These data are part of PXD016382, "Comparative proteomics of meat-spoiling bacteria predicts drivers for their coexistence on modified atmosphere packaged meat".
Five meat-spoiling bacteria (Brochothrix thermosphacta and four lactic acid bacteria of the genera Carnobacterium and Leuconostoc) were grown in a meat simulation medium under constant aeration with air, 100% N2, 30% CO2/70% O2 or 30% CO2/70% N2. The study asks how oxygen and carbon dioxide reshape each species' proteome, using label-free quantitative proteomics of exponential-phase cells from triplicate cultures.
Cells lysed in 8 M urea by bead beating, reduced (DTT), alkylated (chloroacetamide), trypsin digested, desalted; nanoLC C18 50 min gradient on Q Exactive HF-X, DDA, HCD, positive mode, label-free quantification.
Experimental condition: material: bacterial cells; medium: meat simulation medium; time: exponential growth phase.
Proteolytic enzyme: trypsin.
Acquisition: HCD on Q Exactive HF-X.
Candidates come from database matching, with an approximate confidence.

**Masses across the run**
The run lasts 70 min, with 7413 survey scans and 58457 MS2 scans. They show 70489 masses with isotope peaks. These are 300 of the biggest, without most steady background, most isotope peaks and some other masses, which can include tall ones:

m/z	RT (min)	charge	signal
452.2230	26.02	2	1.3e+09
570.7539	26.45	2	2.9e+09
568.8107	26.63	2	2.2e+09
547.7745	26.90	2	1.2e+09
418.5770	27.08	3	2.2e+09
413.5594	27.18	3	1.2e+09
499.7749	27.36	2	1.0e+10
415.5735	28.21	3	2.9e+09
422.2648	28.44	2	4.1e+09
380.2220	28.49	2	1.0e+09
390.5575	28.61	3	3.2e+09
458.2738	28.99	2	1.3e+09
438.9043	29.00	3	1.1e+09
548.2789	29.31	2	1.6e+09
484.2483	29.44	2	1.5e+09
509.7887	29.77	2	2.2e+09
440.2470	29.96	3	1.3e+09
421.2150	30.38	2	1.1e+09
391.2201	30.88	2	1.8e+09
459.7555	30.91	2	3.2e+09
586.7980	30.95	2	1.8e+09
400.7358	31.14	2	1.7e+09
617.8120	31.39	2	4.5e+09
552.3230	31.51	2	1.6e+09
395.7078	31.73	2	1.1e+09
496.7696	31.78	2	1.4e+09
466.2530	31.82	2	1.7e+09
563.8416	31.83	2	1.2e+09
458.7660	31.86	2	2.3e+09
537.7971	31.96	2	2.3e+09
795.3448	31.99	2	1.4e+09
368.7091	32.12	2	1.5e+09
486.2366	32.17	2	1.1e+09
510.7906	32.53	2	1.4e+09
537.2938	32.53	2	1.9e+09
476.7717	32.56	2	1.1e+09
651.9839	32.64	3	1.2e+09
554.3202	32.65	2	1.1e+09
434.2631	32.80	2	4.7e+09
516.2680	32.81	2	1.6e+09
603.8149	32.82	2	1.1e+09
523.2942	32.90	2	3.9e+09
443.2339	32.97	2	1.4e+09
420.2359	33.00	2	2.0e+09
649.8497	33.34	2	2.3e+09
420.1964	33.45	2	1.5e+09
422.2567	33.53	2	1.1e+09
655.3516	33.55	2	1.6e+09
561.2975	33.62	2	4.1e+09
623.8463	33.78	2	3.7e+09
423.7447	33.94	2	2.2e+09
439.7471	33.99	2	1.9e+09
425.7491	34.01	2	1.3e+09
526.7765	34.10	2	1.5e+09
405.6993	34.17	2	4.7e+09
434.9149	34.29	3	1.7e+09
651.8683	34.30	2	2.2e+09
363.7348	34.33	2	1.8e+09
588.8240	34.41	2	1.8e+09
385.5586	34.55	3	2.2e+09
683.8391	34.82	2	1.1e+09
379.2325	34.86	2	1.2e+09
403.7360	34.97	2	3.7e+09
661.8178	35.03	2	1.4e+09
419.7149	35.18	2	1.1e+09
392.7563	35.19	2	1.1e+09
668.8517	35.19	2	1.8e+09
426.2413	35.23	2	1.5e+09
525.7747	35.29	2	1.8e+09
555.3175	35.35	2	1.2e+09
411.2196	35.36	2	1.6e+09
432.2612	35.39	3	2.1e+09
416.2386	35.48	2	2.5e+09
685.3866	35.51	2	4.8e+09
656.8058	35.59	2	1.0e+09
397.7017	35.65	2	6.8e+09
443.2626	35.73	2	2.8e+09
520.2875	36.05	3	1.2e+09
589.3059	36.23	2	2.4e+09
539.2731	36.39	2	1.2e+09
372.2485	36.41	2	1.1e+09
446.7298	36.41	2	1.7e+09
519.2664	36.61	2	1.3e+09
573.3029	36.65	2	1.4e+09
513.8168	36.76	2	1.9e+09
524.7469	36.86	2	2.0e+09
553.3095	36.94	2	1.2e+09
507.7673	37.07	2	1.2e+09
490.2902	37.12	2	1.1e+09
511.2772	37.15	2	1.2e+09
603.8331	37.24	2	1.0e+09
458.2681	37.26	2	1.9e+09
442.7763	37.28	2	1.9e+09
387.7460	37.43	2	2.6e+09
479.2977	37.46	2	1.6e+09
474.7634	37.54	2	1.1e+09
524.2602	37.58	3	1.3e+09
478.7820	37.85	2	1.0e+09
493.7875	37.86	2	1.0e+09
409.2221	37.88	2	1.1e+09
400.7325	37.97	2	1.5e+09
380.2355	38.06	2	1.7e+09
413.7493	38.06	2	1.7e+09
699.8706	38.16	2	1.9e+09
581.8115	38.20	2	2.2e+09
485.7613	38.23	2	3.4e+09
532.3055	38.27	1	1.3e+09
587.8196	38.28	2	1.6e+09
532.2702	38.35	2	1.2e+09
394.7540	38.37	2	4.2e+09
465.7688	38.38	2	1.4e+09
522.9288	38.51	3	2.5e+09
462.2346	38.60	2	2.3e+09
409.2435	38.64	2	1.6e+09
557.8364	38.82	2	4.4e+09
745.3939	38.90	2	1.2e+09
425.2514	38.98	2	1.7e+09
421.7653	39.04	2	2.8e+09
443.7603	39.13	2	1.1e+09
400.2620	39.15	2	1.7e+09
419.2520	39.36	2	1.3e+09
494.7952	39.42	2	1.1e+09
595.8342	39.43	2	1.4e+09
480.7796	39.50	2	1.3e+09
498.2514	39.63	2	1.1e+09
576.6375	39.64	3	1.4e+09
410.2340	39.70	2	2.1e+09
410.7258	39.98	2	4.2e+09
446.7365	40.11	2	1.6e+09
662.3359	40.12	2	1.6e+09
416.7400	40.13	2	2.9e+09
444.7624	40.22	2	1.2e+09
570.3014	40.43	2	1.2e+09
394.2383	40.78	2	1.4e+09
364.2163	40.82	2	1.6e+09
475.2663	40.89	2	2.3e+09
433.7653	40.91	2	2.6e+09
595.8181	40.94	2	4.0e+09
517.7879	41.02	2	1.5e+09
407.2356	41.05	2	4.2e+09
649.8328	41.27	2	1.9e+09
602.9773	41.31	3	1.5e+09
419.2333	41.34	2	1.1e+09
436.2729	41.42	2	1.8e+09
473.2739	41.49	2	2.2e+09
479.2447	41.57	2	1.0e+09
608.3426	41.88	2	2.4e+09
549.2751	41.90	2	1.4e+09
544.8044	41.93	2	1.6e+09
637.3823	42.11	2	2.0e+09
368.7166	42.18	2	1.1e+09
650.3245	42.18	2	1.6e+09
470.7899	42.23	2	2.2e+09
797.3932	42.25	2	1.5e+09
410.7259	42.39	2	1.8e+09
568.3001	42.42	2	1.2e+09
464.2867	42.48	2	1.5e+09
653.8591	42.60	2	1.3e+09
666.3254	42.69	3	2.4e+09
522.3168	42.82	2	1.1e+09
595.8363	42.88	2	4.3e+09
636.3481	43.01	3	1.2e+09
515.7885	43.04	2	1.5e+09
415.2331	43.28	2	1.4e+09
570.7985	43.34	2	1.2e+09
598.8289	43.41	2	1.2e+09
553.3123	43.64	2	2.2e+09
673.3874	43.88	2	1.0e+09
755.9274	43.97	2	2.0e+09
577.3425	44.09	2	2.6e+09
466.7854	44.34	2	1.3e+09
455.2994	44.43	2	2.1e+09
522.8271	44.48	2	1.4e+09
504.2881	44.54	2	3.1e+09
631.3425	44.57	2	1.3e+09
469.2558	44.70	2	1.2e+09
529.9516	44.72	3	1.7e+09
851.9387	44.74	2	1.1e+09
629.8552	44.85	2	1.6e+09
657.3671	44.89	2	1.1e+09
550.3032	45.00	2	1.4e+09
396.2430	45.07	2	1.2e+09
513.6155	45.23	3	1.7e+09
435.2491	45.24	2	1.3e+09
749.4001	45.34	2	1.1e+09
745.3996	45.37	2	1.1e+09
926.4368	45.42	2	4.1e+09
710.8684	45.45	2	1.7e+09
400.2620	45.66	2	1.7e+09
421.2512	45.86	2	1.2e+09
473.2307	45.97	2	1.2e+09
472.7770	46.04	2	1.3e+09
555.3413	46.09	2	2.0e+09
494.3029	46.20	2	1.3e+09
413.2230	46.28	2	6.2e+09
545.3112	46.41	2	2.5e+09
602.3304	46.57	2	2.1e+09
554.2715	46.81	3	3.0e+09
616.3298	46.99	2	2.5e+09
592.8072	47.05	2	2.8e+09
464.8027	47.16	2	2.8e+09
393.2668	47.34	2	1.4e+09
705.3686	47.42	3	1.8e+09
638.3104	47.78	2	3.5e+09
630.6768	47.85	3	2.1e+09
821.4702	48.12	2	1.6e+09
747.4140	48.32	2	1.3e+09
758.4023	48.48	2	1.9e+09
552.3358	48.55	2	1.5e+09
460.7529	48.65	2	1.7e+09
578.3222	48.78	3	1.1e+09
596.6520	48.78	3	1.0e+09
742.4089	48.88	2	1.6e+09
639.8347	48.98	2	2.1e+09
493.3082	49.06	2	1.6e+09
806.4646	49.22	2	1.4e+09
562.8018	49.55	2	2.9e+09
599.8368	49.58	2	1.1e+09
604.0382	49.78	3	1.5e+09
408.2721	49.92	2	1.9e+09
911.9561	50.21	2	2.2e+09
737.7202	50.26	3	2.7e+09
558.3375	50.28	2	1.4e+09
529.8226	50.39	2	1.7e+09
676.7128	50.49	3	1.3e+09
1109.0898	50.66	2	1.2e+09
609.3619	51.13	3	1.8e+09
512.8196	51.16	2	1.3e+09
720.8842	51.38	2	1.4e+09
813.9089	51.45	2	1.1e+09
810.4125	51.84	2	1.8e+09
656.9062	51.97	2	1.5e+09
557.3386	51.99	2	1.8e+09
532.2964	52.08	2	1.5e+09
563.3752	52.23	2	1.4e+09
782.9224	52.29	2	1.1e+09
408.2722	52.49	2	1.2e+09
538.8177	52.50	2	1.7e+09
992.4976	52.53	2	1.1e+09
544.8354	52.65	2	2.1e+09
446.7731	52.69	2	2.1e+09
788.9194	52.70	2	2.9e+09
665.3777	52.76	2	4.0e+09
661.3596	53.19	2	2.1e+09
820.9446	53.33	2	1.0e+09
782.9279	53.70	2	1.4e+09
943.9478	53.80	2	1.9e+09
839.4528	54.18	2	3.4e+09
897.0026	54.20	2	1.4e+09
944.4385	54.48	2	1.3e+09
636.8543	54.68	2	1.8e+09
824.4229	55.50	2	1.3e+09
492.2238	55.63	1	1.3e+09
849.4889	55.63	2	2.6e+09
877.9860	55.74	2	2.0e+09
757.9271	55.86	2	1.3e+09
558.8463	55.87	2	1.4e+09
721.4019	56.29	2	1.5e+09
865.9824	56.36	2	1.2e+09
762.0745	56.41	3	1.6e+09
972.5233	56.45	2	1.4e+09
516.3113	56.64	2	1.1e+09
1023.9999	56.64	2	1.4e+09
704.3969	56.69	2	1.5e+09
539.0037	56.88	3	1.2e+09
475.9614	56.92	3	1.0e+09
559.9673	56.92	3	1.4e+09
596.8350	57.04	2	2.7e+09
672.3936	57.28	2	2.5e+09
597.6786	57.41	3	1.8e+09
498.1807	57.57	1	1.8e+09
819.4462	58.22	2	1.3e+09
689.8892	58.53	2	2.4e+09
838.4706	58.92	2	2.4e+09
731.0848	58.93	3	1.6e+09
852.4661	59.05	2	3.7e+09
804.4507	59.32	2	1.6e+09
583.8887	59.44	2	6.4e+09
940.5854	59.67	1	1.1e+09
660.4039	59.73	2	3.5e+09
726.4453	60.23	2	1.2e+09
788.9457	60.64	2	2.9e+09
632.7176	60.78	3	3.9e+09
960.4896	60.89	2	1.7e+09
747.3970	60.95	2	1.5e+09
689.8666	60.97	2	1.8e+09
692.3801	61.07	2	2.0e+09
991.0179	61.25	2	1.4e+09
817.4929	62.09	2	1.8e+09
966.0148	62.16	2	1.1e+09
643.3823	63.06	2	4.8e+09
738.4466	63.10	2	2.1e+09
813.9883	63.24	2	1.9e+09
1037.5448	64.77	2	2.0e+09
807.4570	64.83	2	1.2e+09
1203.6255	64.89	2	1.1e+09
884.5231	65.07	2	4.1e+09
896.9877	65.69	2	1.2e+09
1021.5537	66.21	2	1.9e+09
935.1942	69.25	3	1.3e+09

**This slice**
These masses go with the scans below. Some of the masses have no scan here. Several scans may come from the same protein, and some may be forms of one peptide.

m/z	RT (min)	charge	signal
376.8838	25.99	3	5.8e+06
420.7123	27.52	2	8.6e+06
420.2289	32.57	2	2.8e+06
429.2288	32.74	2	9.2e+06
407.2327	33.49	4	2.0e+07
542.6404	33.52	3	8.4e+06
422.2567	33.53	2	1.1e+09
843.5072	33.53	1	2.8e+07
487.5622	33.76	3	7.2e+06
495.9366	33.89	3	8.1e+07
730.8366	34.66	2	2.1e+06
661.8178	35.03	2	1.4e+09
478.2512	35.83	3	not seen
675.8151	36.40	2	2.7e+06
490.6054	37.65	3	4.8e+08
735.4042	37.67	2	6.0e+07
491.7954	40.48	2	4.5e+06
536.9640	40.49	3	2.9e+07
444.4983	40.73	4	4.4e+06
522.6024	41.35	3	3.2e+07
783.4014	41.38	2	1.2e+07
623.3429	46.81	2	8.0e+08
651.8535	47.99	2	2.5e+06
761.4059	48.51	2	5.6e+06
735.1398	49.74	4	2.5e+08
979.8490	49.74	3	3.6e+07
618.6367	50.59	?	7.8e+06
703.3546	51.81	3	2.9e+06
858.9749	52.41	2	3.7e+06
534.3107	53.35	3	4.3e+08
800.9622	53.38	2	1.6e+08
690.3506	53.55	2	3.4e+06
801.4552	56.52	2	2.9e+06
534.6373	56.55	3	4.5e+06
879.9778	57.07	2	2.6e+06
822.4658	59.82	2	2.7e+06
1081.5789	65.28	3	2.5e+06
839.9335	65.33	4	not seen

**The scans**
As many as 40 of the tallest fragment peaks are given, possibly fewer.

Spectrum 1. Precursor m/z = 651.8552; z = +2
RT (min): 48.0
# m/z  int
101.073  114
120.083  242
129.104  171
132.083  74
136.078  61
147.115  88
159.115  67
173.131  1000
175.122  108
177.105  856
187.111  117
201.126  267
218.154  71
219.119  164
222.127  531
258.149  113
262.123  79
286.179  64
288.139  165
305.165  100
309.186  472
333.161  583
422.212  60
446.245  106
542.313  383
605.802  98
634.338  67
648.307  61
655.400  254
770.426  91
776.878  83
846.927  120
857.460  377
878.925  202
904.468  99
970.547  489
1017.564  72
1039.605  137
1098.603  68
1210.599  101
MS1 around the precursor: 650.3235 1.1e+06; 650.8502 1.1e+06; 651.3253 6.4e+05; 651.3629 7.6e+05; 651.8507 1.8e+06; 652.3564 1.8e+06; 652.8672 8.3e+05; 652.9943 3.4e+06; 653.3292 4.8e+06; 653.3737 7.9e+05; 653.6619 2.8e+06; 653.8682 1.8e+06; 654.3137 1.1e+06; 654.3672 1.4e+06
Putative peptide: (cam)-FQLSDIPAAQR, highly likely
What each peak is: immonium Q = 101.073; immonium F = 120.083; int. LS-CO = 173.131; y1 = 175.122; a1 = 177.105; int. LS = 201.126; a2 = 305.165; b2 = 333.161; b3 = 446.245; y5 = 542.313; b5 = 648.307; y6 = 655.400; y7 = 770.426; y8 = 857.460; y9 = 970.547; y10 = 1098.603

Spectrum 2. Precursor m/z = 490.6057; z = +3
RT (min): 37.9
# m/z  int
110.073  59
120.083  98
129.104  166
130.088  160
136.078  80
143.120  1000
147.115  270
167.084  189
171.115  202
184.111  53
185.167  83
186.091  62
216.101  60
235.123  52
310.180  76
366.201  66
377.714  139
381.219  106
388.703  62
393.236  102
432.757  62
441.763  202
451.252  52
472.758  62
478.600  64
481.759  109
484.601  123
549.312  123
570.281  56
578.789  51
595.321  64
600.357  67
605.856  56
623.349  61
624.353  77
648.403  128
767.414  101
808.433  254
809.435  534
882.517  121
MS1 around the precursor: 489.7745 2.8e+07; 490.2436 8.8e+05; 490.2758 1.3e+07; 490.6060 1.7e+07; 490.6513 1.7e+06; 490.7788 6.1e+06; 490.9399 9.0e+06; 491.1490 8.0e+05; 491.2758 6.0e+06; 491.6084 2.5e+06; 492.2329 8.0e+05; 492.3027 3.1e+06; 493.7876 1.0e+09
Putative peptide: QMITNPHTISSIK, highly likely
What each peak is: immonium H = 110.073; y1-H2O = 129.104; y1-NH3 = 130.088; y1 = 147.115; y7²⁺ = 393.236; y8-H2O²⁺ = 432.757; y8²⁺ = 441.763; p-H2O³⁺ = 484.601; y10²⁺ = 549.312; b5-H2O = 570.281; y11²⁺ = 605.856; y6 = 648.403; y8 = 882.517

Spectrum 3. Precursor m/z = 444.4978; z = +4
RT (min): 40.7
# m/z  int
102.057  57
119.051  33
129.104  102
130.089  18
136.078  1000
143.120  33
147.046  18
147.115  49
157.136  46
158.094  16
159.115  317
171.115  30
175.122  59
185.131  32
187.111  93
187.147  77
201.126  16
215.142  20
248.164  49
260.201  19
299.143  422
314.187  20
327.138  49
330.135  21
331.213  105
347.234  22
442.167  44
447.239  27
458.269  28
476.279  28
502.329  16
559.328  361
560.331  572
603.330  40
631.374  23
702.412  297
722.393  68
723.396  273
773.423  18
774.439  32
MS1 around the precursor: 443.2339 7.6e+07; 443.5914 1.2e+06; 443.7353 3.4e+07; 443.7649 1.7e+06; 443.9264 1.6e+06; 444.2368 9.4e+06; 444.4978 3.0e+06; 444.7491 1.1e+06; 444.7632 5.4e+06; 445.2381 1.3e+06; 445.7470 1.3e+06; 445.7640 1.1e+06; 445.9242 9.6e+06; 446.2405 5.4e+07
Putative peptide: TLKDLEGKVDAEEVTK, highly likely
What each peak is: immonium E = 102.057; y1-H2O = 129.104; y1-NH3 = 130.089; y1 = 147.115; a2 = 187.147; b2 = 215.142; y2 = 248.164; y3 = 347.234; b4 = 458.269; y4 = 476.279

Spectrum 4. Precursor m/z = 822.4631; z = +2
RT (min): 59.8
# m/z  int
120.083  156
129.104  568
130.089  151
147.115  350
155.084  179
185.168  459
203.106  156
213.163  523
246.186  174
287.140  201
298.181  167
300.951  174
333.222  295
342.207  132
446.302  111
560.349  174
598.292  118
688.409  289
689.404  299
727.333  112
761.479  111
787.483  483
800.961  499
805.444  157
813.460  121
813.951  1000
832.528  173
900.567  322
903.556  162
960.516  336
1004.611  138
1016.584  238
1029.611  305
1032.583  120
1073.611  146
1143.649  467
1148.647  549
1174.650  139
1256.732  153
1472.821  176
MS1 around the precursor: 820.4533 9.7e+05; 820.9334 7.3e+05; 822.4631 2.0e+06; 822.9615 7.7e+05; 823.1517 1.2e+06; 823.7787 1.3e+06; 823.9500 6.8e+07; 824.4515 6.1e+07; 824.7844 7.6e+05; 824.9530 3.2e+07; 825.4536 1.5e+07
Putative peptide: (carb)-KDTLNEIVQNLSVK, highly likely
What each peak is: y1-H2O = 129.104; y1-NH3 = 130.089; y1 = 147.115; y2 = 246.186; b2 = 287.140; y3 = 333.222; int. EIV = 342.207; y4 = 446.302; y5 = 560.349; b5-NH3 = 598.292; y6 = 688.409; b6-NH3 = 727.333; y7 = 787.483; p-H2O²⁺ = 813.460; p-NH3²⁺ = 813.951; y8 = 900.567; y9 = 1029.611; y10 = 1143.649; y11 = 1256.732; y13 = 1472.821

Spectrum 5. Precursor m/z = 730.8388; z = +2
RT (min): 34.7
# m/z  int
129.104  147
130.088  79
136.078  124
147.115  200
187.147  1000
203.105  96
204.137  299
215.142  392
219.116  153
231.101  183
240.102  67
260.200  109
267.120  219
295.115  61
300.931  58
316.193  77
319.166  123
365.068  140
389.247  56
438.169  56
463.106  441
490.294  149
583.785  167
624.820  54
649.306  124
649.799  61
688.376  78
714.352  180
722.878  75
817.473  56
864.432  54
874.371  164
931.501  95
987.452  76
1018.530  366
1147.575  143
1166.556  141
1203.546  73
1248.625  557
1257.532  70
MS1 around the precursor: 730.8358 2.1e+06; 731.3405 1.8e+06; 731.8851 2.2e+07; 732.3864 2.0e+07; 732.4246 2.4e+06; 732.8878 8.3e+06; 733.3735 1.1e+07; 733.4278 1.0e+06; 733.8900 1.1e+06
Putative peptide: YMGTD(-h2o)HVENIDGK, less likely or YMGT(-h2o)DHVENIDGK, less likely or YMGTDHVE(-h2o)NIDGK, less likely
What each peak is (first sequence): y1-H2O = 129.104; y1-NH3 = 130.088; immonium Y = 136.078; y1 = 147.115; y2 = 204.137; a2 = 267.120; b2 = 295.115; y3 = 319.166; y11²⁺ = 583.785; y12²⁺ = 649.306; y11 = 1166.556; b11 = 1257.532

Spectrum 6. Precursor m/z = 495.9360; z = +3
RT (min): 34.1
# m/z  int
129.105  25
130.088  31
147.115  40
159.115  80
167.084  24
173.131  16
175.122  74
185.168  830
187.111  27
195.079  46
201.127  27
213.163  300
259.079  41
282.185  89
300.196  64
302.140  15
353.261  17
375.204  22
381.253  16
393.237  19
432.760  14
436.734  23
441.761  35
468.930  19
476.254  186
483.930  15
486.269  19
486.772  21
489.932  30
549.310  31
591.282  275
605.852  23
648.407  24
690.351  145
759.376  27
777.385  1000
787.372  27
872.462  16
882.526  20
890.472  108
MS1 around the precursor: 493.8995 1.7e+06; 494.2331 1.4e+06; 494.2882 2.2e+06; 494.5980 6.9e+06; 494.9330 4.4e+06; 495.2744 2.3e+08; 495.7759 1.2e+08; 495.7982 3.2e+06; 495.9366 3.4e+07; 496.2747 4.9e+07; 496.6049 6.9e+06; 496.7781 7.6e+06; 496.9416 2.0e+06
Relative to scan 2, the neutral mass is about 15.99 Da heavier. Shared peaks include scan 2's y1, y6, y7²⁺, y8, y8²⁺, y10²⁺ and y11²⁺.
Putative peptide: QM(ox)ITNPHTISSIK, highly likely
What each peak is: y1-H2O = 129.105; y1-NH3 = 130.088; y1 = 147.115; b2-NH3 = 259.079; y7²⁺ = 393.237; y8-H2O²⁺ = 432.760; y8²⁺ = 441.761; p-H2O³⁺ = 489.932; y10²⁺ = 549.310; y11²⁺ = 605.852; y6 = 648.407; y8 = 882.526
Further peaks fit a co-eluting peptide: VLSVDTAER [z=2] - y1 = 175.122; b2 = 213.163; b3 = 300.196; y3 = 375.204; y4 = 476.254; y5 = 591.282; y6 = 690.351; y7 = 777.385; y8 = 890.472

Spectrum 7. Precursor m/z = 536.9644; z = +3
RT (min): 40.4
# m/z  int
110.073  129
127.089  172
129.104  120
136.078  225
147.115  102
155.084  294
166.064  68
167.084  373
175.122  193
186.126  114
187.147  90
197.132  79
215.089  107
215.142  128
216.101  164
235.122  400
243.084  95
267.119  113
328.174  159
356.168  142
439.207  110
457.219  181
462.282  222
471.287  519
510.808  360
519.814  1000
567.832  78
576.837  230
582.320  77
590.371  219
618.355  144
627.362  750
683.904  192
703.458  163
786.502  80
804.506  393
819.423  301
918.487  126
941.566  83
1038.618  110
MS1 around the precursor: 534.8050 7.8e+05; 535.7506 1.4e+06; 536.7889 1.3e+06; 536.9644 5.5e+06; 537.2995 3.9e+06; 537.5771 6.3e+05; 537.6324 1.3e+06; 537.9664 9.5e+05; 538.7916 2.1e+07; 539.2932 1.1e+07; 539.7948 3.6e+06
Putative peptide: (pyro)-QMITNPHTISSIKR, almost certain
What each peak is: immonium H = 110.073; y1 = 175.122; int. IT-CO = 187.147; int. IT-H2O = 197.132; a2 = 215.089; int. IT = 215.142; int. TN = 216.101; int. PH = 235.122; b2 = 243.084; a3 = 328.174; b3 = 356.168; b4-H2O = 439.207; b4 = 457.219; y8-H2O²⁺ = 462.282; y8²⁺ = 471.287; y9-H2O²⁺ = 510.808; y9²⁺ = 519.814; y10-H2O²⁺ = 567.832; y10²⁺ = 576.837; y5 = 590.371; y11-H2O²⁺ = 618.355; y11²⁺ = 627.362; y12²⁺ = 683.904; y6 = 703.458; y7-H2O = 786.502; y7 = 804.506; y8 = 941.566; y9 = 1038.618

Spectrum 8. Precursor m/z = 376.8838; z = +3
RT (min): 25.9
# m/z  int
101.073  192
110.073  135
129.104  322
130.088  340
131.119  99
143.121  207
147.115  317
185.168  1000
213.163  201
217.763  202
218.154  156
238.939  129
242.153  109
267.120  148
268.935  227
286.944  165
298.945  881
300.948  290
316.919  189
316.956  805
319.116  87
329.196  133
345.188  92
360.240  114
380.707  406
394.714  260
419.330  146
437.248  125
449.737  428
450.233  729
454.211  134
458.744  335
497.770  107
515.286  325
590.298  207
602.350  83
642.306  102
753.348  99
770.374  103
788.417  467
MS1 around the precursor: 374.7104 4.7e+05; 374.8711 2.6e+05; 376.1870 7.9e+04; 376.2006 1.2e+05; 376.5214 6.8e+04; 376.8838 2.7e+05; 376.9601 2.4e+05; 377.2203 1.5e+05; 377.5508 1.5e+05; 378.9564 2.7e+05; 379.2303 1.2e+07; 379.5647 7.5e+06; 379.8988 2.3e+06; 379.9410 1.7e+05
Putative peptide: VLQGERPMAK, almost certain
What each peak is: immonium Q = 101.073; y1-H2O = 129.104; y1-NH3 = 130.088; y1 = 147.115; a2 = 185.168; b2 = 213.163; y2 = 218.154; int. LQ = 242.153; y7²⁺ = 394.714; y8-H2O²⁺ = 449.737; y8-NH3²⁺ = 450.233; y8²⁺ = 458.744; y9²⁺ = 515.286; y5 = 602.350; y7 = 788.417

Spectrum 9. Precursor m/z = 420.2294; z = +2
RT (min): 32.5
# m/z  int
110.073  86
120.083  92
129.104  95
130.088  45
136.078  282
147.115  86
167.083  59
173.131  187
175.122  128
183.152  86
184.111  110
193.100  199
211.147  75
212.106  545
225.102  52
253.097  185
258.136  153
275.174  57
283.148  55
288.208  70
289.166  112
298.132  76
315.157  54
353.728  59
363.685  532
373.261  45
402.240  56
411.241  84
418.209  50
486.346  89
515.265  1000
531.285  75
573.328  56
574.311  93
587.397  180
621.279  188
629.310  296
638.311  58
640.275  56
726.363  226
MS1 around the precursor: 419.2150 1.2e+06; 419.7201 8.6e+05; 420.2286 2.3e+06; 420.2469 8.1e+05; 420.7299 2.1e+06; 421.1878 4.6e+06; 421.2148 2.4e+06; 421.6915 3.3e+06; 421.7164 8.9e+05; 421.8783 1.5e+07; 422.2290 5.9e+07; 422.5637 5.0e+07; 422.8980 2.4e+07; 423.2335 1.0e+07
Putative peptide: IPNPEGGR, almost certain
What each peak is: y1 = 175.122; a2 = 183.152; int. PN-CO = 184.111; b2 = 211.147; int. PN = 212.106; y5²⁺ = 258.136; y3 = 289.166; y6²⁺ = 315.157; y7²⁺ = 363.685; y4 = 418.209; y5 = 515.265; y6 = 629.310; y7 = 726.363

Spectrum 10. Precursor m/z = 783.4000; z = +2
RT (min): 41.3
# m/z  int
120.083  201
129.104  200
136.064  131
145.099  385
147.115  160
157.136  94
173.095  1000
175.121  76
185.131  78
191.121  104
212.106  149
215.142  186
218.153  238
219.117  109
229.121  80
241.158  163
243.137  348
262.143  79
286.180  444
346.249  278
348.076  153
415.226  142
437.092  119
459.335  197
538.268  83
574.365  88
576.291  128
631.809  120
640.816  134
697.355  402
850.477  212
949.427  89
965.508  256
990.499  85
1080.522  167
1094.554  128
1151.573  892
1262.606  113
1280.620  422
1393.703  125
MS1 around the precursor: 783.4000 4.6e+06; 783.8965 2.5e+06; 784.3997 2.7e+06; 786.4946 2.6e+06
Putative peptide: TALEGEDFEDIKAK, almost certain
What each peak is: immonium F = 120.083; y1-H2O = 129.104; a2 = 145.099; y1 = 147.115; int. AL-CO = 157.136; b2 = 173.095; int. AL = 185.131; int. LE-CO = 215.142; y2 = 218.153; int. DI = 229.121; int. LE = 243.137; b3 = 286.180; y3 = 346.249; b4 = 415.226; y4 = 459.335; y5 = 574.365; y10²⁺ = 576.291; y11-H2O²⁺ = 631.809; y11²⁺ = 640.816; y12²⁺ = 697.355; y7 = 850.477; y8 = 965.508; y9 = 1094.554; y10 = 1151.573; y11-H2O = 1262.606; y11 = 1280.620; y12 = 1393.703

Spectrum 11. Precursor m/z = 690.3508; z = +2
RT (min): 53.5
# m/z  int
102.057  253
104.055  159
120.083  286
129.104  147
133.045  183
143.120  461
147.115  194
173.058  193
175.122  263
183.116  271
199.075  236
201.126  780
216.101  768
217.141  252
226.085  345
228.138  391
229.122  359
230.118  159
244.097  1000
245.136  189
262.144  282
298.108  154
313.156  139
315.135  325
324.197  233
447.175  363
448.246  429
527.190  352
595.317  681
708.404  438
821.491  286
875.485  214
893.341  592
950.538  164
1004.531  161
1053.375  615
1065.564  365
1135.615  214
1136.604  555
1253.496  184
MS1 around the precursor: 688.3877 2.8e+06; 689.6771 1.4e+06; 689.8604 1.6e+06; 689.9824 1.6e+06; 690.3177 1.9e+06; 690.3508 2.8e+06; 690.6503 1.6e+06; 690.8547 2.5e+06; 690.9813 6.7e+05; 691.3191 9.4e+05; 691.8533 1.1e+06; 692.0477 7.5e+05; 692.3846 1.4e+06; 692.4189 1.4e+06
Putative peptide: NEADQ(deam)LIFSVDK, almost certain
What each peak is: immonium E = 102.057; immonium F = 120.083; y1-H2O = 129.104; y1 = 147.115; a2 = 216.101; b2-H2O = 226.085; b2 = 244.097; y2 = 262.144; b3-NH3 = 298.108; b3 = 315.135; y4 = 448.246; y5 = 595.317; y6 = 708.404; y7 = 821.491; y8 = 950.538; y9 = 1065.564; y10 = 1136.604

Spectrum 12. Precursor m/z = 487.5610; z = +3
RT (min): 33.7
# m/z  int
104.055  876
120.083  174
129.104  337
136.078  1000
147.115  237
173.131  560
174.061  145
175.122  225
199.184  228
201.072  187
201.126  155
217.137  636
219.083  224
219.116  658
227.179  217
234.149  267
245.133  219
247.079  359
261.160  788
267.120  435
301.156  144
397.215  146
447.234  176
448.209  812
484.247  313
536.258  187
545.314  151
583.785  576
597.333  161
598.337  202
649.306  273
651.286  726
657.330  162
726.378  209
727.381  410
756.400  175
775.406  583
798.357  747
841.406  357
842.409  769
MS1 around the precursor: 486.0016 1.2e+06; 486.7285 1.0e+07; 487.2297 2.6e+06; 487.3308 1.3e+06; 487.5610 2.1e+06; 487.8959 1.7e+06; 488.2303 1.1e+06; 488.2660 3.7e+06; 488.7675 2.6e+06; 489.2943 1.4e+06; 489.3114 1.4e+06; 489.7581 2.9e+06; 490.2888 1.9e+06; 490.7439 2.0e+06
Putative peptide: YMGTDHVENID(-h2o)GK, more likely than not or YMGTDHVE(-h2o)NIDGK, less likely
What each peak is (first sequence): immonium M = 104.055; y1-H2O = 129.104; immonium Y = 136.078; y1 = 147.115; a2 = 267.120; y3 = 301.156; y4-NH3 = 397.215; y8²⁺ = 447.234; y11²⁺ = 583.785; y12²⁺ = 649.306; y6 = 657.330; y7 = 756.400

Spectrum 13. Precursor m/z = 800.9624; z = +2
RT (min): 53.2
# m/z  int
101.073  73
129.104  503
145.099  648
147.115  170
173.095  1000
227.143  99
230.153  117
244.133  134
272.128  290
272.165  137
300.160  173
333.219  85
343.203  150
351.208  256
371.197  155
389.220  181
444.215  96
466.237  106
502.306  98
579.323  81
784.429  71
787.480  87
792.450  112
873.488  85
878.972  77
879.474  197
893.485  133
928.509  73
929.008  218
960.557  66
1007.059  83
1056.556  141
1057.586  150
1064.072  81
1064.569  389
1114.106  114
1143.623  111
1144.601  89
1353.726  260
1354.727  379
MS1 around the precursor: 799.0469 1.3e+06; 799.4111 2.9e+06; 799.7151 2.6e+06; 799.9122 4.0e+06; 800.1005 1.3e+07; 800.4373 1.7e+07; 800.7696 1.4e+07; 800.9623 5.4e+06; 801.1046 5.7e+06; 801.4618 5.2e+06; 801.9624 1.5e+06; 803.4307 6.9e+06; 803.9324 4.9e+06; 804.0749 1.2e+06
Relative to scan 4, this peptide measures about 43.00 Da lighter. Shared peaks include scan 4's y1, y3 and y7. Shifted by that mass: that scan's b2 to 244.133.
Putative peptide: KDTLNEIVQNLSVK, highly likely
What each peak is: immonium Q = 101.073; y1-H2O = 129.104; y1 = 147.115; b2 = 244.133; y3 = 333.219; y7 = 787.480; p-NH3²⁺ = 792.450

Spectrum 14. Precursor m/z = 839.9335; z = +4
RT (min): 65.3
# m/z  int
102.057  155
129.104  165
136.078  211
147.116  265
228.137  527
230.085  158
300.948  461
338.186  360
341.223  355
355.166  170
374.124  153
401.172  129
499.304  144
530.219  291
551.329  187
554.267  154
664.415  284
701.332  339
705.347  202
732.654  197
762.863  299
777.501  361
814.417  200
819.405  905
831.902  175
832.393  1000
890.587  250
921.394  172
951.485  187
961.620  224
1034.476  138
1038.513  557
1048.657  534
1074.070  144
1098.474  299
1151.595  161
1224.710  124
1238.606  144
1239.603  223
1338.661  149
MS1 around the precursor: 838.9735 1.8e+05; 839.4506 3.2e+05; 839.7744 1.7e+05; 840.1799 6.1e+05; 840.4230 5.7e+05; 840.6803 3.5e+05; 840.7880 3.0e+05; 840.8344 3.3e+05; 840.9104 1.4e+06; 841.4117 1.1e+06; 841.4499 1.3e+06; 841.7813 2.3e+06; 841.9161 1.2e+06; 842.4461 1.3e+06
Putative peptide: YM(ox)GTDHVENIDGKDYSPQEISAIILQYLK, highly likely
What each peak is: immonium E = 102.057; y1-H2O = 129.104; immonium Y = 136.078; y1 = 147.116; int. PQE = 355.166; y4 = 551.329; y5 = 664.415; b19³⁺ = 732.654; y6 = 777.501; y7 = 890.587; b16²⁺ = 921.394; y8 = 961.620; y9 = 1048.657; b19²⁺ = 1098.474

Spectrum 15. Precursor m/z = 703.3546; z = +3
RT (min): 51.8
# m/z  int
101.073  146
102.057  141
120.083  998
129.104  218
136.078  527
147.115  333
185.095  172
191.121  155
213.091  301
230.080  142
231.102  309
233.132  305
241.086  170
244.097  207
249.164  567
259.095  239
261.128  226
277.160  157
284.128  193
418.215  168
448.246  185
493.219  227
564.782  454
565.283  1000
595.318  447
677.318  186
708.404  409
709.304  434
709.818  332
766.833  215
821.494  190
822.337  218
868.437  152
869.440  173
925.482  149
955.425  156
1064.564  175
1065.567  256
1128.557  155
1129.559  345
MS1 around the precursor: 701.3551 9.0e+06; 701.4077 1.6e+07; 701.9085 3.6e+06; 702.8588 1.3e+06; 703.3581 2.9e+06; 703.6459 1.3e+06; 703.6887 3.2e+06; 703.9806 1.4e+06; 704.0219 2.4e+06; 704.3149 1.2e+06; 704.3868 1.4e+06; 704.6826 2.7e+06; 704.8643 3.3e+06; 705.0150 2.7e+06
Against scan 11, this peptide measures about 728.35 Da heavier. Recurring here: that scan's y1, y4, y5, y6 and y7.
Putative peptide: EEVDTRNEADQLIFSVDK, highly likely
What each peak is: immonium Q = 101.073; a1 = 102.057; immonium F = 120.083; y1-H2O = 129.104; y1 = 147.115; a2 = 231.102; b2-H2O = 241.086; b2 = 259.095; y4 = 448.246; y5 = 595.318; y6 = 708.404; y7 = 821.494; y16²⁺ = 925.482; b8-H2O = 955.425

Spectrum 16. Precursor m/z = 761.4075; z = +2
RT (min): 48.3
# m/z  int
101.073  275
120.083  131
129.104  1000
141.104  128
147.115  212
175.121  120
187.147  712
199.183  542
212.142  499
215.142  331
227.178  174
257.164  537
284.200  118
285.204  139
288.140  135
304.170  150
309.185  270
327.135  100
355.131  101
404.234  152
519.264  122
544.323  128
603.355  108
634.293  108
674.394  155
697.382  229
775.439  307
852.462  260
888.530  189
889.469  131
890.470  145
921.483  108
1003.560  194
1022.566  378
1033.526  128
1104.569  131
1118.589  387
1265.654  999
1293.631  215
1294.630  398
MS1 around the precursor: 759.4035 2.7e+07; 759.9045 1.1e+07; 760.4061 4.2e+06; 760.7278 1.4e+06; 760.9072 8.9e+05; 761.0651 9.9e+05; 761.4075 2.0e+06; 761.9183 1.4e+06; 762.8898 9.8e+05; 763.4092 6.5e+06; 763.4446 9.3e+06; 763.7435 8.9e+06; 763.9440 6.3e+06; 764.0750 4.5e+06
Putative peptide: (cam)-AKFDDITASLVER, highly likely
What each peak is: a1 = 101.073; immonium F = 120.083; y1 = 175.121; b2 = 257.164; y2 = 304.170; b3 = 404.234; b4 = 519.264; y5 = 603.355; b5 = 634.293; y6 = 674.394; y12²⁺ = 697.382; y7 = 775.439; y8 = 888.530; y9 = 1003.560; y10 = 1118.589; y11 = 1265.654

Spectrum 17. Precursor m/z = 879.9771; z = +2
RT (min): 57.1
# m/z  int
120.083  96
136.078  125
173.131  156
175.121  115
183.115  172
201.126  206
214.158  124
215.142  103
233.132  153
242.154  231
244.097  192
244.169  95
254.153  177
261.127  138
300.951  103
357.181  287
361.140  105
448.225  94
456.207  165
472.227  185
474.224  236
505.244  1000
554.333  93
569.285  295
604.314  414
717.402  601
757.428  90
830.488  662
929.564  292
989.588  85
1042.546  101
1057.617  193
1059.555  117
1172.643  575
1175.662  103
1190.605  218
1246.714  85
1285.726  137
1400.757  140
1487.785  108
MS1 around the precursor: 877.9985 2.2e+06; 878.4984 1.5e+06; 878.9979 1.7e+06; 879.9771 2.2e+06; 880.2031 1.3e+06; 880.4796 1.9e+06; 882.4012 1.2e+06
Putative peptide: LSASDIDQVILVGGS(fo)TR, about even or LSASDIDQVILVGGST(fo)R, less likely
What each peak is (first sequence): a2 = 173.131; y1 = 175.121; b2-H2O = 183.115; b2 = 201.126; int. DQ = 244.097; a3 = 244.169; b3-H2O = 254.153; int. IDQ = 357.181; int. SASD = 361.140; y4 = 448.225; b5 = 474.224; y5 = 505.244; y6 = 604.314; y7 = 717.402; y8 = 830.488; y9 = 929.564; b10 = 1042.546; y10 = 1057.617; y11 = 1172.643; y12 = 1285.726; y13 = 1400.757; y14 = 1487.785

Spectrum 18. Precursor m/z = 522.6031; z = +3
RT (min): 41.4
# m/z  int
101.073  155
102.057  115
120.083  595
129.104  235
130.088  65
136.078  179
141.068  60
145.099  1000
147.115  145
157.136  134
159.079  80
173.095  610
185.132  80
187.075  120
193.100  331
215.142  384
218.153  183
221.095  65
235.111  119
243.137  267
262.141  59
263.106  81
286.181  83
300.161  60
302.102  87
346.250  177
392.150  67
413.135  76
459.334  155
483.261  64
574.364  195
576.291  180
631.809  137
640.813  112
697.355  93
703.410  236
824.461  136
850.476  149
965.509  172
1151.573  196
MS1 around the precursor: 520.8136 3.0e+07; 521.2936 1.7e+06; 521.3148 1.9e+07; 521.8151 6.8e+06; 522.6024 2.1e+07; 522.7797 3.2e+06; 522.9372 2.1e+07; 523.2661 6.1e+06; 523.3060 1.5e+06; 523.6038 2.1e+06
The same neutral mass as scan 10, at another charge and at about the same time. Recurring here: that scan's y4, y5, y7, y8, y10, y10²⁺, y11²⁺ and y12²⁺.
Putative peptide: TALEGEDFEDIKAK, almost certain
What each peak is: immonium E = 102.057; immonium F = 120.083; y1-H2O = 129.104; y1-NH3 = 130.088; a2 = 145.099; y1 = 147.115; int. AL-CO = 157.136; int. EG-CO = 159.079; b2 = 173.095; int. AL = 185.132; int. EG = 187.075; int. LE-CO = 215.142; y2 = 218.153; int. DF-CO = 235.111; int. LE = 243.137; int. DF = 263.106; b3 = 286.181; int. LEG = 300.161; int. GED = 302.102; y3 = 346.250; int. EDF = 392.150; y4 = 459.334; y8²⁺ = 483.261; y5 = 574.364; y10²⁺ = 576.291; y11-H2O²⁺ = 631.809; y11²⁺ = 640.813; y12²⁺ = 697.355; y6 = 703.410; y7 = 850.476; y8 = 965.509; y10 = 1151.573

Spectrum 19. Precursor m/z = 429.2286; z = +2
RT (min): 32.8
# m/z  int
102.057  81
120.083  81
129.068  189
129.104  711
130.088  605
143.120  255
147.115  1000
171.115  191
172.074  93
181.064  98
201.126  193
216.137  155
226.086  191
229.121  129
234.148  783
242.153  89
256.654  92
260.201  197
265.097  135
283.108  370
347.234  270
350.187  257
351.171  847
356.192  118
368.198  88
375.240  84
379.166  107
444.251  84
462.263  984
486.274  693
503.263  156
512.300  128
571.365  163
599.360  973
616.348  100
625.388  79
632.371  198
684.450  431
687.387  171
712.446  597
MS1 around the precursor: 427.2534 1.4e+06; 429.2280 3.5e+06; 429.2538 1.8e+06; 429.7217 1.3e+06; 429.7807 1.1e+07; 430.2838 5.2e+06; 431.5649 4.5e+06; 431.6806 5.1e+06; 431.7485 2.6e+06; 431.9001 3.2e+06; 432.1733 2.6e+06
Putative peptide: (pyro)-ENGIDLSK, more likely than not
What each peak is: immonium E = 102.057; y1-H2O = 129.104; y1-NH3 = 130.088; int. GI-CO = 143.120; y1 = 147.115; int. GI = 171.115; int. NG = 172.074; int. LS = 201.126; y2-H2O = 216.137; b2 = 226.086; int. ID = 229.121; y2 = 234.148; b3-H2O = 265.097; b3 = 283.108; y3 = 347.234; b4-NH3 = 379.166; y4-H2O = 444.251; y4 = 462.263; y6 = 632.371

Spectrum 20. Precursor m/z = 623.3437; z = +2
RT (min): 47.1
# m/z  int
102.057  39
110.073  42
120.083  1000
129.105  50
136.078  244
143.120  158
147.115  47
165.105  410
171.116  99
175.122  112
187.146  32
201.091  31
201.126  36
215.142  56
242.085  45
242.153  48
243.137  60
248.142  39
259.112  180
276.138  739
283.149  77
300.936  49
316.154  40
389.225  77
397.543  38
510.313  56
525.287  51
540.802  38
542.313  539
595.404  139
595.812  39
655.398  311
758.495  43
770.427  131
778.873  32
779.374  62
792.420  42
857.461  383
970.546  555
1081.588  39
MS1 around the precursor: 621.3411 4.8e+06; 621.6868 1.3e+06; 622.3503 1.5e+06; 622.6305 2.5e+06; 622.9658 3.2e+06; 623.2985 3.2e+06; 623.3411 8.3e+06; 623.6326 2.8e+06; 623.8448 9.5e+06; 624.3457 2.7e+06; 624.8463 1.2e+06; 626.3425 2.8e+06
Relative to scan 1, the neutral mass is about 57.02 Da lighter. Shared peaks include that scan's y1, y5, y6, y7, y8 and y9. Shifted by that mass: that scan's b2 to 276.138, b3 to 389.225.
Putative peptide: FQLSDIPAAQR, almost certain
What each peak is: immonium F = 120.083; y1 = 175.122; int. LS = 201.126; int. QL = 242.153; a2 = 248.142; b2-NH3 = 259.112; b2 = 276.138; int. LSD = 316.154; b3 = 389.225; y5-NH3 = 525.287; y10-H2O²⁺ = 540.802; y5 = 542.313; y6 = 655.398; y7 = 770.427; y8 = 857.461; y9 = 970.546; y10-NH3 = 1081.588

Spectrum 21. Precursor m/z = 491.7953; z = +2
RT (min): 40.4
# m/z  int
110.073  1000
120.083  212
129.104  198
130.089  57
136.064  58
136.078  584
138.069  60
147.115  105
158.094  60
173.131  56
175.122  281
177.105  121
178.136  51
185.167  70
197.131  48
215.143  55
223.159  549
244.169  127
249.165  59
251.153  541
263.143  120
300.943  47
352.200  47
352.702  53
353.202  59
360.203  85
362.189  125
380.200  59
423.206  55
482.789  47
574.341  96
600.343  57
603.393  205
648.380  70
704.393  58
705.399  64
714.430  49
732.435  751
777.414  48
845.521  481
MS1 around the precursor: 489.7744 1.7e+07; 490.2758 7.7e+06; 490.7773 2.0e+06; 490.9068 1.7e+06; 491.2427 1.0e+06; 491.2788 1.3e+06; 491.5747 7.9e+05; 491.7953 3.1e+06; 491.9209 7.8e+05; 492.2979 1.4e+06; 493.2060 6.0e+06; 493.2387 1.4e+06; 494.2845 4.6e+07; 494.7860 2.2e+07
Putative peptide: HLEITLTR, almost certain
What each peak is: immonium H = 110.073; y1-NH3 = 158.094; y1 = 175.122; int. IT-H2O = 197.131; int. IT = 215.143; a2 = 223.159; b2 = 251.153; a3 = 352.200; b3-H2O = 362.189; b3 = 380.200; p-H2O²⁺ = 482.789; y5 = 603.393; y6-H2O = 714.430; y6 = 732.435; y7 = 845.521

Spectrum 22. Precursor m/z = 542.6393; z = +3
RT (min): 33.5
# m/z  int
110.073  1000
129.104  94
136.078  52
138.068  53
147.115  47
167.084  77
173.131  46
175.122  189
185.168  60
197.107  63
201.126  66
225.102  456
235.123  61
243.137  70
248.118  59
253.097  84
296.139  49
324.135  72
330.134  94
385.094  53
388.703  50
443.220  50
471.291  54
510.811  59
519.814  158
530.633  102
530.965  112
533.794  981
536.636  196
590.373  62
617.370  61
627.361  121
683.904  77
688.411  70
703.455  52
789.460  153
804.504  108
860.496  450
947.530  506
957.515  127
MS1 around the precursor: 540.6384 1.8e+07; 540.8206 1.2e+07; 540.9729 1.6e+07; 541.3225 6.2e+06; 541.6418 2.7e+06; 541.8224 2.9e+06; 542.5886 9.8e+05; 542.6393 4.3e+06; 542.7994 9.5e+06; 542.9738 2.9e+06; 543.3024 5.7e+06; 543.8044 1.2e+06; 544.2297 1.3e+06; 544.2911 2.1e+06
Compared with scan 7, the neutral mass is about 17.02 Da heavier. Recurring here: that scan's y1, y5, y6, y7, y8²⁺, y9²⁺, y11²⁺ and y12²⁺.
Putative peptide: QMITNPHTISSIKR, almost certain
What each peak is: immonium H = 110.073; y1 = 175.122; y8²⁺ = 471.291; y9-H2O²⁺ = 510.811; y9²⁺ = 519.814; p-H2O³⁺ = 536.636; y5 = 590.373; y11²⁺ = 627.361; y12²⁺ = 683.904; y6 = 703.455; y7 = 804.504
Further peaks fit a co-eluting peptide: HSATASLLER [z=2] - b2 = 225.102; b3 = 296.139; y5 = 617.370; y6 = 688.411; y7 = 789.460; y8 = 860.496; y9 = 947.530

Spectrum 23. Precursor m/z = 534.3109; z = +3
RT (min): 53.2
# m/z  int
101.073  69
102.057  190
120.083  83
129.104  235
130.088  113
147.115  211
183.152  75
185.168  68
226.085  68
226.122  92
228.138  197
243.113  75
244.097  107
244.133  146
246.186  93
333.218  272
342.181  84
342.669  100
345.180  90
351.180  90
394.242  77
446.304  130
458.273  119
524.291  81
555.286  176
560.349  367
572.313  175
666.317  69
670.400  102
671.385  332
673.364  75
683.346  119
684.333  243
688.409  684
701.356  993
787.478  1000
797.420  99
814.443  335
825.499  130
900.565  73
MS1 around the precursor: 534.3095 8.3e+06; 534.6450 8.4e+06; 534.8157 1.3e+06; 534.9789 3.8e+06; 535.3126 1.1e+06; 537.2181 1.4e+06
The same neutral mass as scan 13, in a different charge state and at about the same time. Recurring here: scan 13's b2, y1, y3 and y7.
Putative peptide: KDTLNEIVQNLSVK, almost certain
What each peak is: immonium Q = 101.073; immonium E = 102.057; y1-H2O = 129.104; y1-NH3 = 130.088; y1 = 147.115; int. NE-H2O = 226.085; b2-H2O = 226.122; int. LN = 228.138; int. QN = 243.113; int. NE = 244.097; b2 = 244.133; y2 = 246.186; y3 = 333.218; int. VQN = 342.181; b6-NH3²⁺ = 342.669; b3 = 345.180; b6²⁺ = 351.180; y7²⁺ = 394.242; y4 = 446.304; b4 = 458.273; b5-NH3 = 555.286; y5 = 560.349; b5 = 572.313; y6-H2O = 670.400; y6-NH3 = 671.385; a6 = 673.364; b6-H2O = 683.346; b6-NH3 = 684.333; y6 = 688.409; b6 = 701.356; y7 = 787.478; b7-NH3 = 797.420; b7 = 814.443; y8 = 900.565

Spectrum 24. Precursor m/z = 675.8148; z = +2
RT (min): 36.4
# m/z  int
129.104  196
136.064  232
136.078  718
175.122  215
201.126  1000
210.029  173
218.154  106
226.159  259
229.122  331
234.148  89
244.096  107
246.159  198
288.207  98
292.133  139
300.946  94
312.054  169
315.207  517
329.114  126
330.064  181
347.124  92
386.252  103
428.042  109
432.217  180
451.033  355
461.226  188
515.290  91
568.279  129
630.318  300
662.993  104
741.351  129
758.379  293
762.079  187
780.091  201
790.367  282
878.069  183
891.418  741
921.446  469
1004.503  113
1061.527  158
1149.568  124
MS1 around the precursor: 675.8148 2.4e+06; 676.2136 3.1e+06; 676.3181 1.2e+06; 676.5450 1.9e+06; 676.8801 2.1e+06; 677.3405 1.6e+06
Putative peptide: S(fo)SSGLTDEEIER, less likely or SS(fo)SGLTDEEIER, less likely or SSS(fo)GLTDEEIER, less likely or (fo)-SSSGLTDEEIER, less likely
What each peak is (first sequence): y1 = 175.122; b4-H2O = 329.114; b4 = 347.124; y6 = 790.367; y7 = 891.418; y8 = 1004.503; y9 = 1061.527

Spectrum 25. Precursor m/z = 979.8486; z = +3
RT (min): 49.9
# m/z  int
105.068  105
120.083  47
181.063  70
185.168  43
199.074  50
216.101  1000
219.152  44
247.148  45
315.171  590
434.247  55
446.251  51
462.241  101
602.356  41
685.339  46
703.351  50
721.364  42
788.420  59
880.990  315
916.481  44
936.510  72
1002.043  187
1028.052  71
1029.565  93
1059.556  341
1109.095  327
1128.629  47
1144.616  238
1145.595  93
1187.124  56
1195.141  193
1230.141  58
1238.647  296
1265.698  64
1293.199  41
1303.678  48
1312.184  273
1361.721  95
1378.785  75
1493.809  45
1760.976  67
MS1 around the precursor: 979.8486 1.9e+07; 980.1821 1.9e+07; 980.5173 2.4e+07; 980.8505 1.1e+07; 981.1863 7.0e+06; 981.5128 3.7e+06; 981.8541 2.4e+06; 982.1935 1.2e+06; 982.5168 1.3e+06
Putative peptide: SQVFSTAVDNQPAVDIHVLQGERPMAK, almost certain
What each peak is: immonium F = 120.083; b2-NH3 = 199.074; b2 = 216.101; int. VF-CO = 219.152; int. VF = 247.148; b3 = 315.171; a4 = 434.247; y4 = 446.251; b4 = 462.241; y5 = 602.356; b7-H2O = 703.351; b7 = 721.364; y7 = 788.420; y16²⁺ = 880.990; y8 = 916.481; y17-NH3²⁺ = 936.510; y18²⁺ = 1002.043; y9 = 1029.565; y19²⁺ = 1059.556; y20²⁺ = 1109.095; y10 = 1128.629; y21²⁺ = 1144.616; y22²⁺ = 1195.141; y23-NH3²⁺ = 1230.141; y23²⁺ = 1238.647; y11 = 1265.698; y24-NH3²⁺ = 1303.678; y24²⁺ = 1312.184; y25²⁺ = 1361.721; y12 = 1378.785; y13 = 1493.809; y16 = 1760.976

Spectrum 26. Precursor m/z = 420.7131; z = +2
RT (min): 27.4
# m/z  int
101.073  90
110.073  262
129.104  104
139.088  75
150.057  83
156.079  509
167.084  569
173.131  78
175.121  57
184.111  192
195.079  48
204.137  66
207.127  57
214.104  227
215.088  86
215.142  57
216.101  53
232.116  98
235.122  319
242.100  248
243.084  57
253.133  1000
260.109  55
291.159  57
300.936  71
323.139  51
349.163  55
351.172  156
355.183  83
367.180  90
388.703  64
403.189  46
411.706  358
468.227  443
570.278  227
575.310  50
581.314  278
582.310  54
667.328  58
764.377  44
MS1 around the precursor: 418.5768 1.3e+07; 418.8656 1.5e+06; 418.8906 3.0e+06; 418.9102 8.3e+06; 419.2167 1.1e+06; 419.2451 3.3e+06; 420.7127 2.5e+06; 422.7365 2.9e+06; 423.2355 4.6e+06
Putative peptide: QMITNPH, almost certain
What each peak is: a1 = 101.073; immonium H = 110.073; y1 = 156.079; int. IT = 215.142; int. TN = 216.101; a2 = 232.116; y2-H2O = 235.122; b2-H2O = 242.100; b2-NH3 = 243.084; y2 = 253.133; b2 = 260.109; y5²⁺ = 291.159; b3-H2O = 355.183; y3 = 367.180; p-H2O²⁺ = 411.706; y4 = 468.227; b5-H2O = 570.278; y5 = 581.314; b6-H2O = 667.328

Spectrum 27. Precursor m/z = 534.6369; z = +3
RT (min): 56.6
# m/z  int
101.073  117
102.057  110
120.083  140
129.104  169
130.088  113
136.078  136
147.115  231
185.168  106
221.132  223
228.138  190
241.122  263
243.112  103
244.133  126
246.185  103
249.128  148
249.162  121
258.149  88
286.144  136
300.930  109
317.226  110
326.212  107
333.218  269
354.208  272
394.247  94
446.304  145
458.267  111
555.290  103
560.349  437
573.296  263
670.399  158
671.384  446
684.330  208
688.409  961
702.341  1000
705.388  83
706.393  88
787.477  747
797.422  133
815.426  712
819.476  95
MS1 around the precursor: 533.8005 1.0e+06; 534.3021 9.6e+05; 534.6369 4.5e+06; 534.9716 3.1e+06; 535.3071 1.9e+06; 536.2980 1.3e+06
Against scan 23, the neutral mass is about 0.98 Da heavier. The peaks in common include scan 23's y1, y2, y3, y4, y5, y6, y7 and y7²⁺. Shifted by that mass: scan 23's b5 to 573.296, b6 to 702.341, b7 to 815.426.
Putative peptide: KDTLN(deam)EIVQNLSVK, almost certain
What each peak is: immonium Q = 101.073; immonium E = 102.057; y1-H2O = 129.104; y1-NH3 = 130.088; y1 = 147.115; int. VQ = 228.138; int. QN = 243.112; b2 = 244.133; y2 = 246.185; y3 = 333.218; y7²⁺ = 394.247; y4 = 446.304; b4 = 458.267; b5-H2O = 555.290; y5 = 560.349; b5 = 573.296; y6-H2O = 670.399; y6-NH3 = 671.384; b6-H2O = 684.330; y6 = 688.409; b6 = 702.341; y7 = 787.477; b7-H2O = 797.422; b7 = 815.426

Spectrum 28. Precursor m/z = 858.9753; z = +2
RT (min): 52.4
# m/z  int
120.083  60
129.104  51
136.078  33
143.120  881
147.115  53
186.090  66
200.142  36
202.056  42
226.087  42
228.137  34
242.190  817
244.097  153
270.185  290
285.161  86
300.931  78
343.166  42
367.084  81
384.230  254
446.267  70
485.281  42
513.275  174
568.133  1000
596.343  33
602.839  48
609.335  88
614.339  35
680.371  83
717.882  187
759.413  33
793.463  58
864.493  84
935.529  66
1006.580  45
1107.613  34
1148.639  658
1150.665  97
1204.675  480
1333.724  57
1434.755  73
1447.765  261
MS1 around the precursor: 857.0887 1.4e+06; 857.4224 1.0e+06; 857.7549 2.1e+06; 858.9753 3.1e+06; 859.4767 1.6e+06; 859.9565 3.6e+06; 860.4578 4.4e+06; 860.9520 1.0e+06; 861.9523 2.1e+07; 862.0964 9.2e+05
Putative peptide: (cam)-IVNEPTAAALAYGIEK, more likely than not
What each peak is: y1-H2O = 129.104; immonium Y = 136.078; a1 = 143.120; y1 = 147.115; int. NE-H2O = 226.087; a2 = 242.190; int. NE = 244.097; b2 = 270.185; int. VNE = 343.166; b3 = 384.230; y4 = 446.267; a4 = 485.281; b4 = 513.275; y12²⁺ = 602.839; y5 = 609.335; y6 = 680.371; y7 = 793.463; y8 = 864.493; y9 = 935.529; y10 = 1006.580; y11 = 1107.613; y12 = 1204.675; y13 = 1333.724; y14 = 1447.765

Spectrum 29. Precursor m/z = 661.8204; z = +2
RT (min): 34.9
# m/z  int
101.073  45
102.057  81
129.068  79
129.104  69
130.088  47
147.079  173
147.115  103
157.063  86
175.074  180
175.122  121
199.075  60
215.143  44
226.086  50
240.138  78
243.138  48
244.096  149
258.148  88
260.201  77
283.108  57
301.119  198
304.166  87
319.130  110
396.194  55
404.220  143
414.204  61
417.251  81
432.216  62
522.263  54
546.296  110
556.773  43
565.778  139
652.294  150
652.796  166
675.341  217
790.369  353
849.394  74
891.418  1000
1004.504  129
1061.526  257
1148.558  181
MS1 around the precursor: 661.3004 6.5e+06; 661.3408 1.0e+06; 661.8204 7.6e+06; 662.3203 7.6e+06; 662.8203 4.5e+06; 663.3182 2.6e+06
Putative peptide: SSSGLTDEEIER, almost certain
What each peak is: immonium E = 102.057; a2 = 147.079; b2-H2O = 157.063; b2 = 175.074; y1 = 175.122; int. LT = 215.143; int. SGL-H2O = 240.138; int. EI = 243.138; b3-H2O = 244.096; int. SGL = 258.148; b4-H2O = 301.119; y2 = 304.166; b4 = 319.130; a5 = 404.220; b5-H2O = 414.204; y3 = 417.251; b5 = 432.216; y9-H2O²⁺ = 522.263; y4 = 546.296; y10-H2O²⁺ = 565.778; y5 = 675.341; y6 = 790.369; y7 = 891.418; y8 = 1004.504; y9 = 1061.526; y10 = 1148.558

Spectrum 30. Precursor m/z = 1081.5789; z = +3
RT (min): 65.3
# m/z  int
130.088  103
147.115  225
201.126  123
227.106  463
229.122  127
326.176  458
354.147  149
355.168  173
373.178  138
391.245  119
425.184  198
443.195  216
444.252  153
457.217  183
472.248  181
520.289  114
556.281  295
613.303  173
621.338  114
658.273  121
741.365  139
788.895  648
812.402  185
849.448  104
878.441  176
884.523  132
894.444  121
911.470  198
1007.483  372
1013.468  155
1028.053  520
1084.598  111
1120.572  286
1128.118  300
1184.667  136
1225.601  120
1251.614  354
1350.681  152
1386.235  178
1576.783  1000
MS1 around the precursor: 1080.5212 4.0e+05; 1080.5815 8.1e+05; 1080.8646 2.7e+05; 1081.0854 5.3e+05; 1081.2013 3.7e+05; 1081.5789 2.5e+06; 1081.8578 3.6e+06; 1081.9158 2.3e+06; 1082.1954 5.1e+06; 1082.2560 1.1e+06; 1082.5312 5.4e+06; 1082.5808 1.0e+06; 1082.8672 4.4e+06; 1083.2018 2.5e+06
Putative peptide: DLSGVSSTQISLPFITAGSNGPMHLEITLTR, about even
What each peak is: a2 = 201.126; b2 = 229.122; b4-H2O = 355.168; b4 = 373.178; a5 = 444.252; b5 = 472.248; y16²⁺ = 849.448; y19²⁺ = 1028.053; y20²⁺ = 1084.598; y21²⁺ = 1128.118; y26²⁺ = 1386.235

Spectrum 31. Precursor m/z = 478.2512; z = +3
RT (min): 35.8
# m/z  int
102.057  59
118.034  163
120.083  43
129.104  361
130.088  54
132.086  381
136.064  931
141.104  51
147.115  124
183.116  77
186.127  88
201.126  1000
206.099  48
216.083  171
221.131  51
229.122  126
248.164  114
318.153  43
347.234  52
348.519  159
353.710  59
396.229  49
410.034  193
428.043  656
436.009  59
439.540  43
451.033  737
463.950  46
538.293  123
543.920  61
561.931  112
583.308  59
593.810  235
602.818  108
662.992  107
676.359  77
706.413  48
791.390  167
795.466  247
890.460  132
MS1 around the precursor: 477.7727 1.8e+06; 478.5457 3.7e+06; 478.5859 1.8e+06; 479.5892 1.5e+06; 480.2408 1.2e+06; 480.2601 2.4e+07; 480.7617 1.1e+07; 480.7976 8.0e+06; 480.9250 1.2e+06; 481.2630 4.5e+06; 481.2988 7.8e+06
Against scan 3, the neutral mass is about 342.23 Da lighter. The peaks in common include that scan's y1, y2 and y3.
Putative peptide: DLEGKVDAEEVTK, almost certain
What each peak is: immonium E = 102.057; y1-H2O = 129.104; y1-NH3 = 130.088; y1 = 147.115; a2 = 201.126; b2 = 229.122; y2 = 248.164; y3 = 347.234; y10²⁺ = 538.293; y11-H2O²⁺ = 593.810; y11²⁺ = 602.818; y6 = 676.359; y7 = 791.390; y8 = 890.460

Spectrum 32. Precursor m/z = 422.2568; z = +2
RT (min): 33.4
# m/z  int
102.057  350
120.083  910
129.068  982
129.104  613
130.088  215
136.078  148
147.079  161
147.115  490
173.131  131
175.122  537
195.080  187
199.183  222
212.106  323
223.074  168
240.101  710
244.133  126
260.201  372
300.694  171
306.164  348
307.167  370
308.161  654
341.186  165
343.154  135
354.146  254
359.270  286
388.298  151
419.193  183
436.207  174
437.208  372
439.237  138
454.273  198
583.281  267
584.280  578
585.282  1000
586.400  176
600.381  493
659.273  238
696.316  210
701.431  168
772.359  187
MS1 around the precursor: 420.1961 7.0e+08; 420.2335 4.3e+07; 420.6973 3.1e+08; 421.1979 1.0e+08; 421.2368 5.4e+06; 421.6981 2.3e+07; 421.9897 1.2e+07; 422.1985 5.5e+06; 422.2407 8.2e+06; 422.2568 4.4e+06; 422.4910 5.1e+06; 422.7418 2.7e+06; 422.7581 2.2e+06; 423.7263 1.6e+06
Putative peptide: EQNIVIK, highly likely
What each peak is: a1 = 102.057; y1-NH3 = 130.088; y1 = 147.115; b2-H2O = 240.101; y2 = 260.201; b3-H2O = 354.146; y3 = 359.270; y5 = 586.400

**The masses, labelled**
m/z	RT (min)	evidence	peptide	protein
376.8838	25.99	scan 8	VLQGERPMAK	dnaK
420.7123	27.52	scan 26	QMITNPH	dnaK
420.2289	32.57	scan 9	IPNPEGGR	dnaK
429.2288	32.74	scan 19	(pyro)-ENGIDLSK (uncertain)	dnaK, if the peptide is right
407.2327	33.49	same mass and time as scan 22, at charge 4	QMITNPHTISSIKR	dnaK
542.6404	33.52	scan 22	QMITNPHTISSIKR	dnaK
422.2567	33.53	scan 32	EQNIVIK	dnaK
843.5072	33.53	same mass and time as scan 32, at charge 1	EQNIVIK	dnaK
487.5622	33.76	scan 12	YMGTDHVENID(-h2o)GK (site uncertain)	dnaK
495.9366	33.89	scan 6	QM(ox)ITNPHTISSIK	dnaK
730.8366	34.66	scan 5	YMGTD(-h2o)HVENIDGK (only a guess)	dnaK, if the peptide is right
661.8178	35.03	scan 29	SSSGLTDEEIER	dnaK
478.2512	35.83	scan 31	DLEGKVDAEEVTK	dnaK
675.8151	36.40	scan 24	S(fo)SSGLTDEEIER (only a guess)	dnaK, if the peptide is right
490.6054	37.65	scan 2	QMITNPHTISSIK	dnaK
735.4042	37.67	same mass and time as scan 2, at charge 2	QMITNPHTISSIK	dnaK
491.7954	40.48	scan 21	HLEITLTR	dnaK
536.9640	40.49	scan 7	(pyro)-QMITNPHTISSIKR	dnaK
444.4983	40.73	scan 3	TLKDLEGKVDAEEVTK	dnaK
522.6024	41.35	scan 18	TALEGEDFEDIKAK	dnaK
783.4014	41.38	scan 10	TALEGEDFEDIKAK	dnaK
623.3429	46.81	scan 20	FQLSDIPAAQR	dnaK
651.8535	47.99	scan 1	(cam)-FQLSDIPAAQR	dnaK
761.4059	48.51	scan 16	(cam)-AKFDDITASLVER	dnaK
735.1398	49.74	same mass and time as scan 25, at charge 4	SQVFSTAVDNQPAVDIHVLQGERPMAK	dnaK
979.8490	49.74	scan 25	SQVFSTAVDNQPAVDIHVLQGERPMAK	dnaK
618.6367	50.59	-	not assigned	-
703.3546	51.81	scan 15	EEVDTRNEADQLIFSVDK	dnaK
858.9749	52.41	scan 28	(cam)-IVNEPTAAALAYGIEK (uncertain)	dnaK, if the peptide is right
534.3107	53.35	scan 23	KDTLNEIVQNLSVK	dnaK
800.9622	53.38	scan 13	KDTLNEIVQNLSVK	dnaK
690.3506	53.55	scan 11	NEADQ(deam)LIFSVDK	dnaK
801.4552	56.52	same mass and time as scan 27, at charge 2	KDTLN(deam)EIVQNLSVK	dnaK
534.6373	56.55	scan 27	KDTLN(deam)EIVQNLSVK	dnaK
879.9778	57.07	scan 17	LSASDIDQVILVGGS(fo)TR (site uncertain)	dnaK
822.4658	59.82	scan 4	(carb)-KDTLNEIVQNLSVK	dnaK
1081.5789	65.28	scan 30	DLSGVSSTQISLPFITAGSNGPMHLEITLTR (uncertain)	dnaK, if the peptide is right
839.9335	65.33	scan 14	YM(ox)GTDHVENIDGKDYSPQEISAIILQYLK	dnaK

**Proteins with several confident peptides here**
- Scans 1, 2, 3, 4, 6, 7, 8, 9, 10, 11, 12, 13, 14, 15, 16, 17, 18, 20, 21, 22, 23, 25, 26, 27, 29, 31 and 32: 20 peptides of Chaperone protein DnaK (dnaK, A0A1D2KP24). These scans cover residues 27-34, 56-98, 265-285, 299-315, 393-419, 427-437, 466-484, 501-534 and 544-571 of its 612 residues. Scans 5, 19, 24, 28 and 30 may belong here too.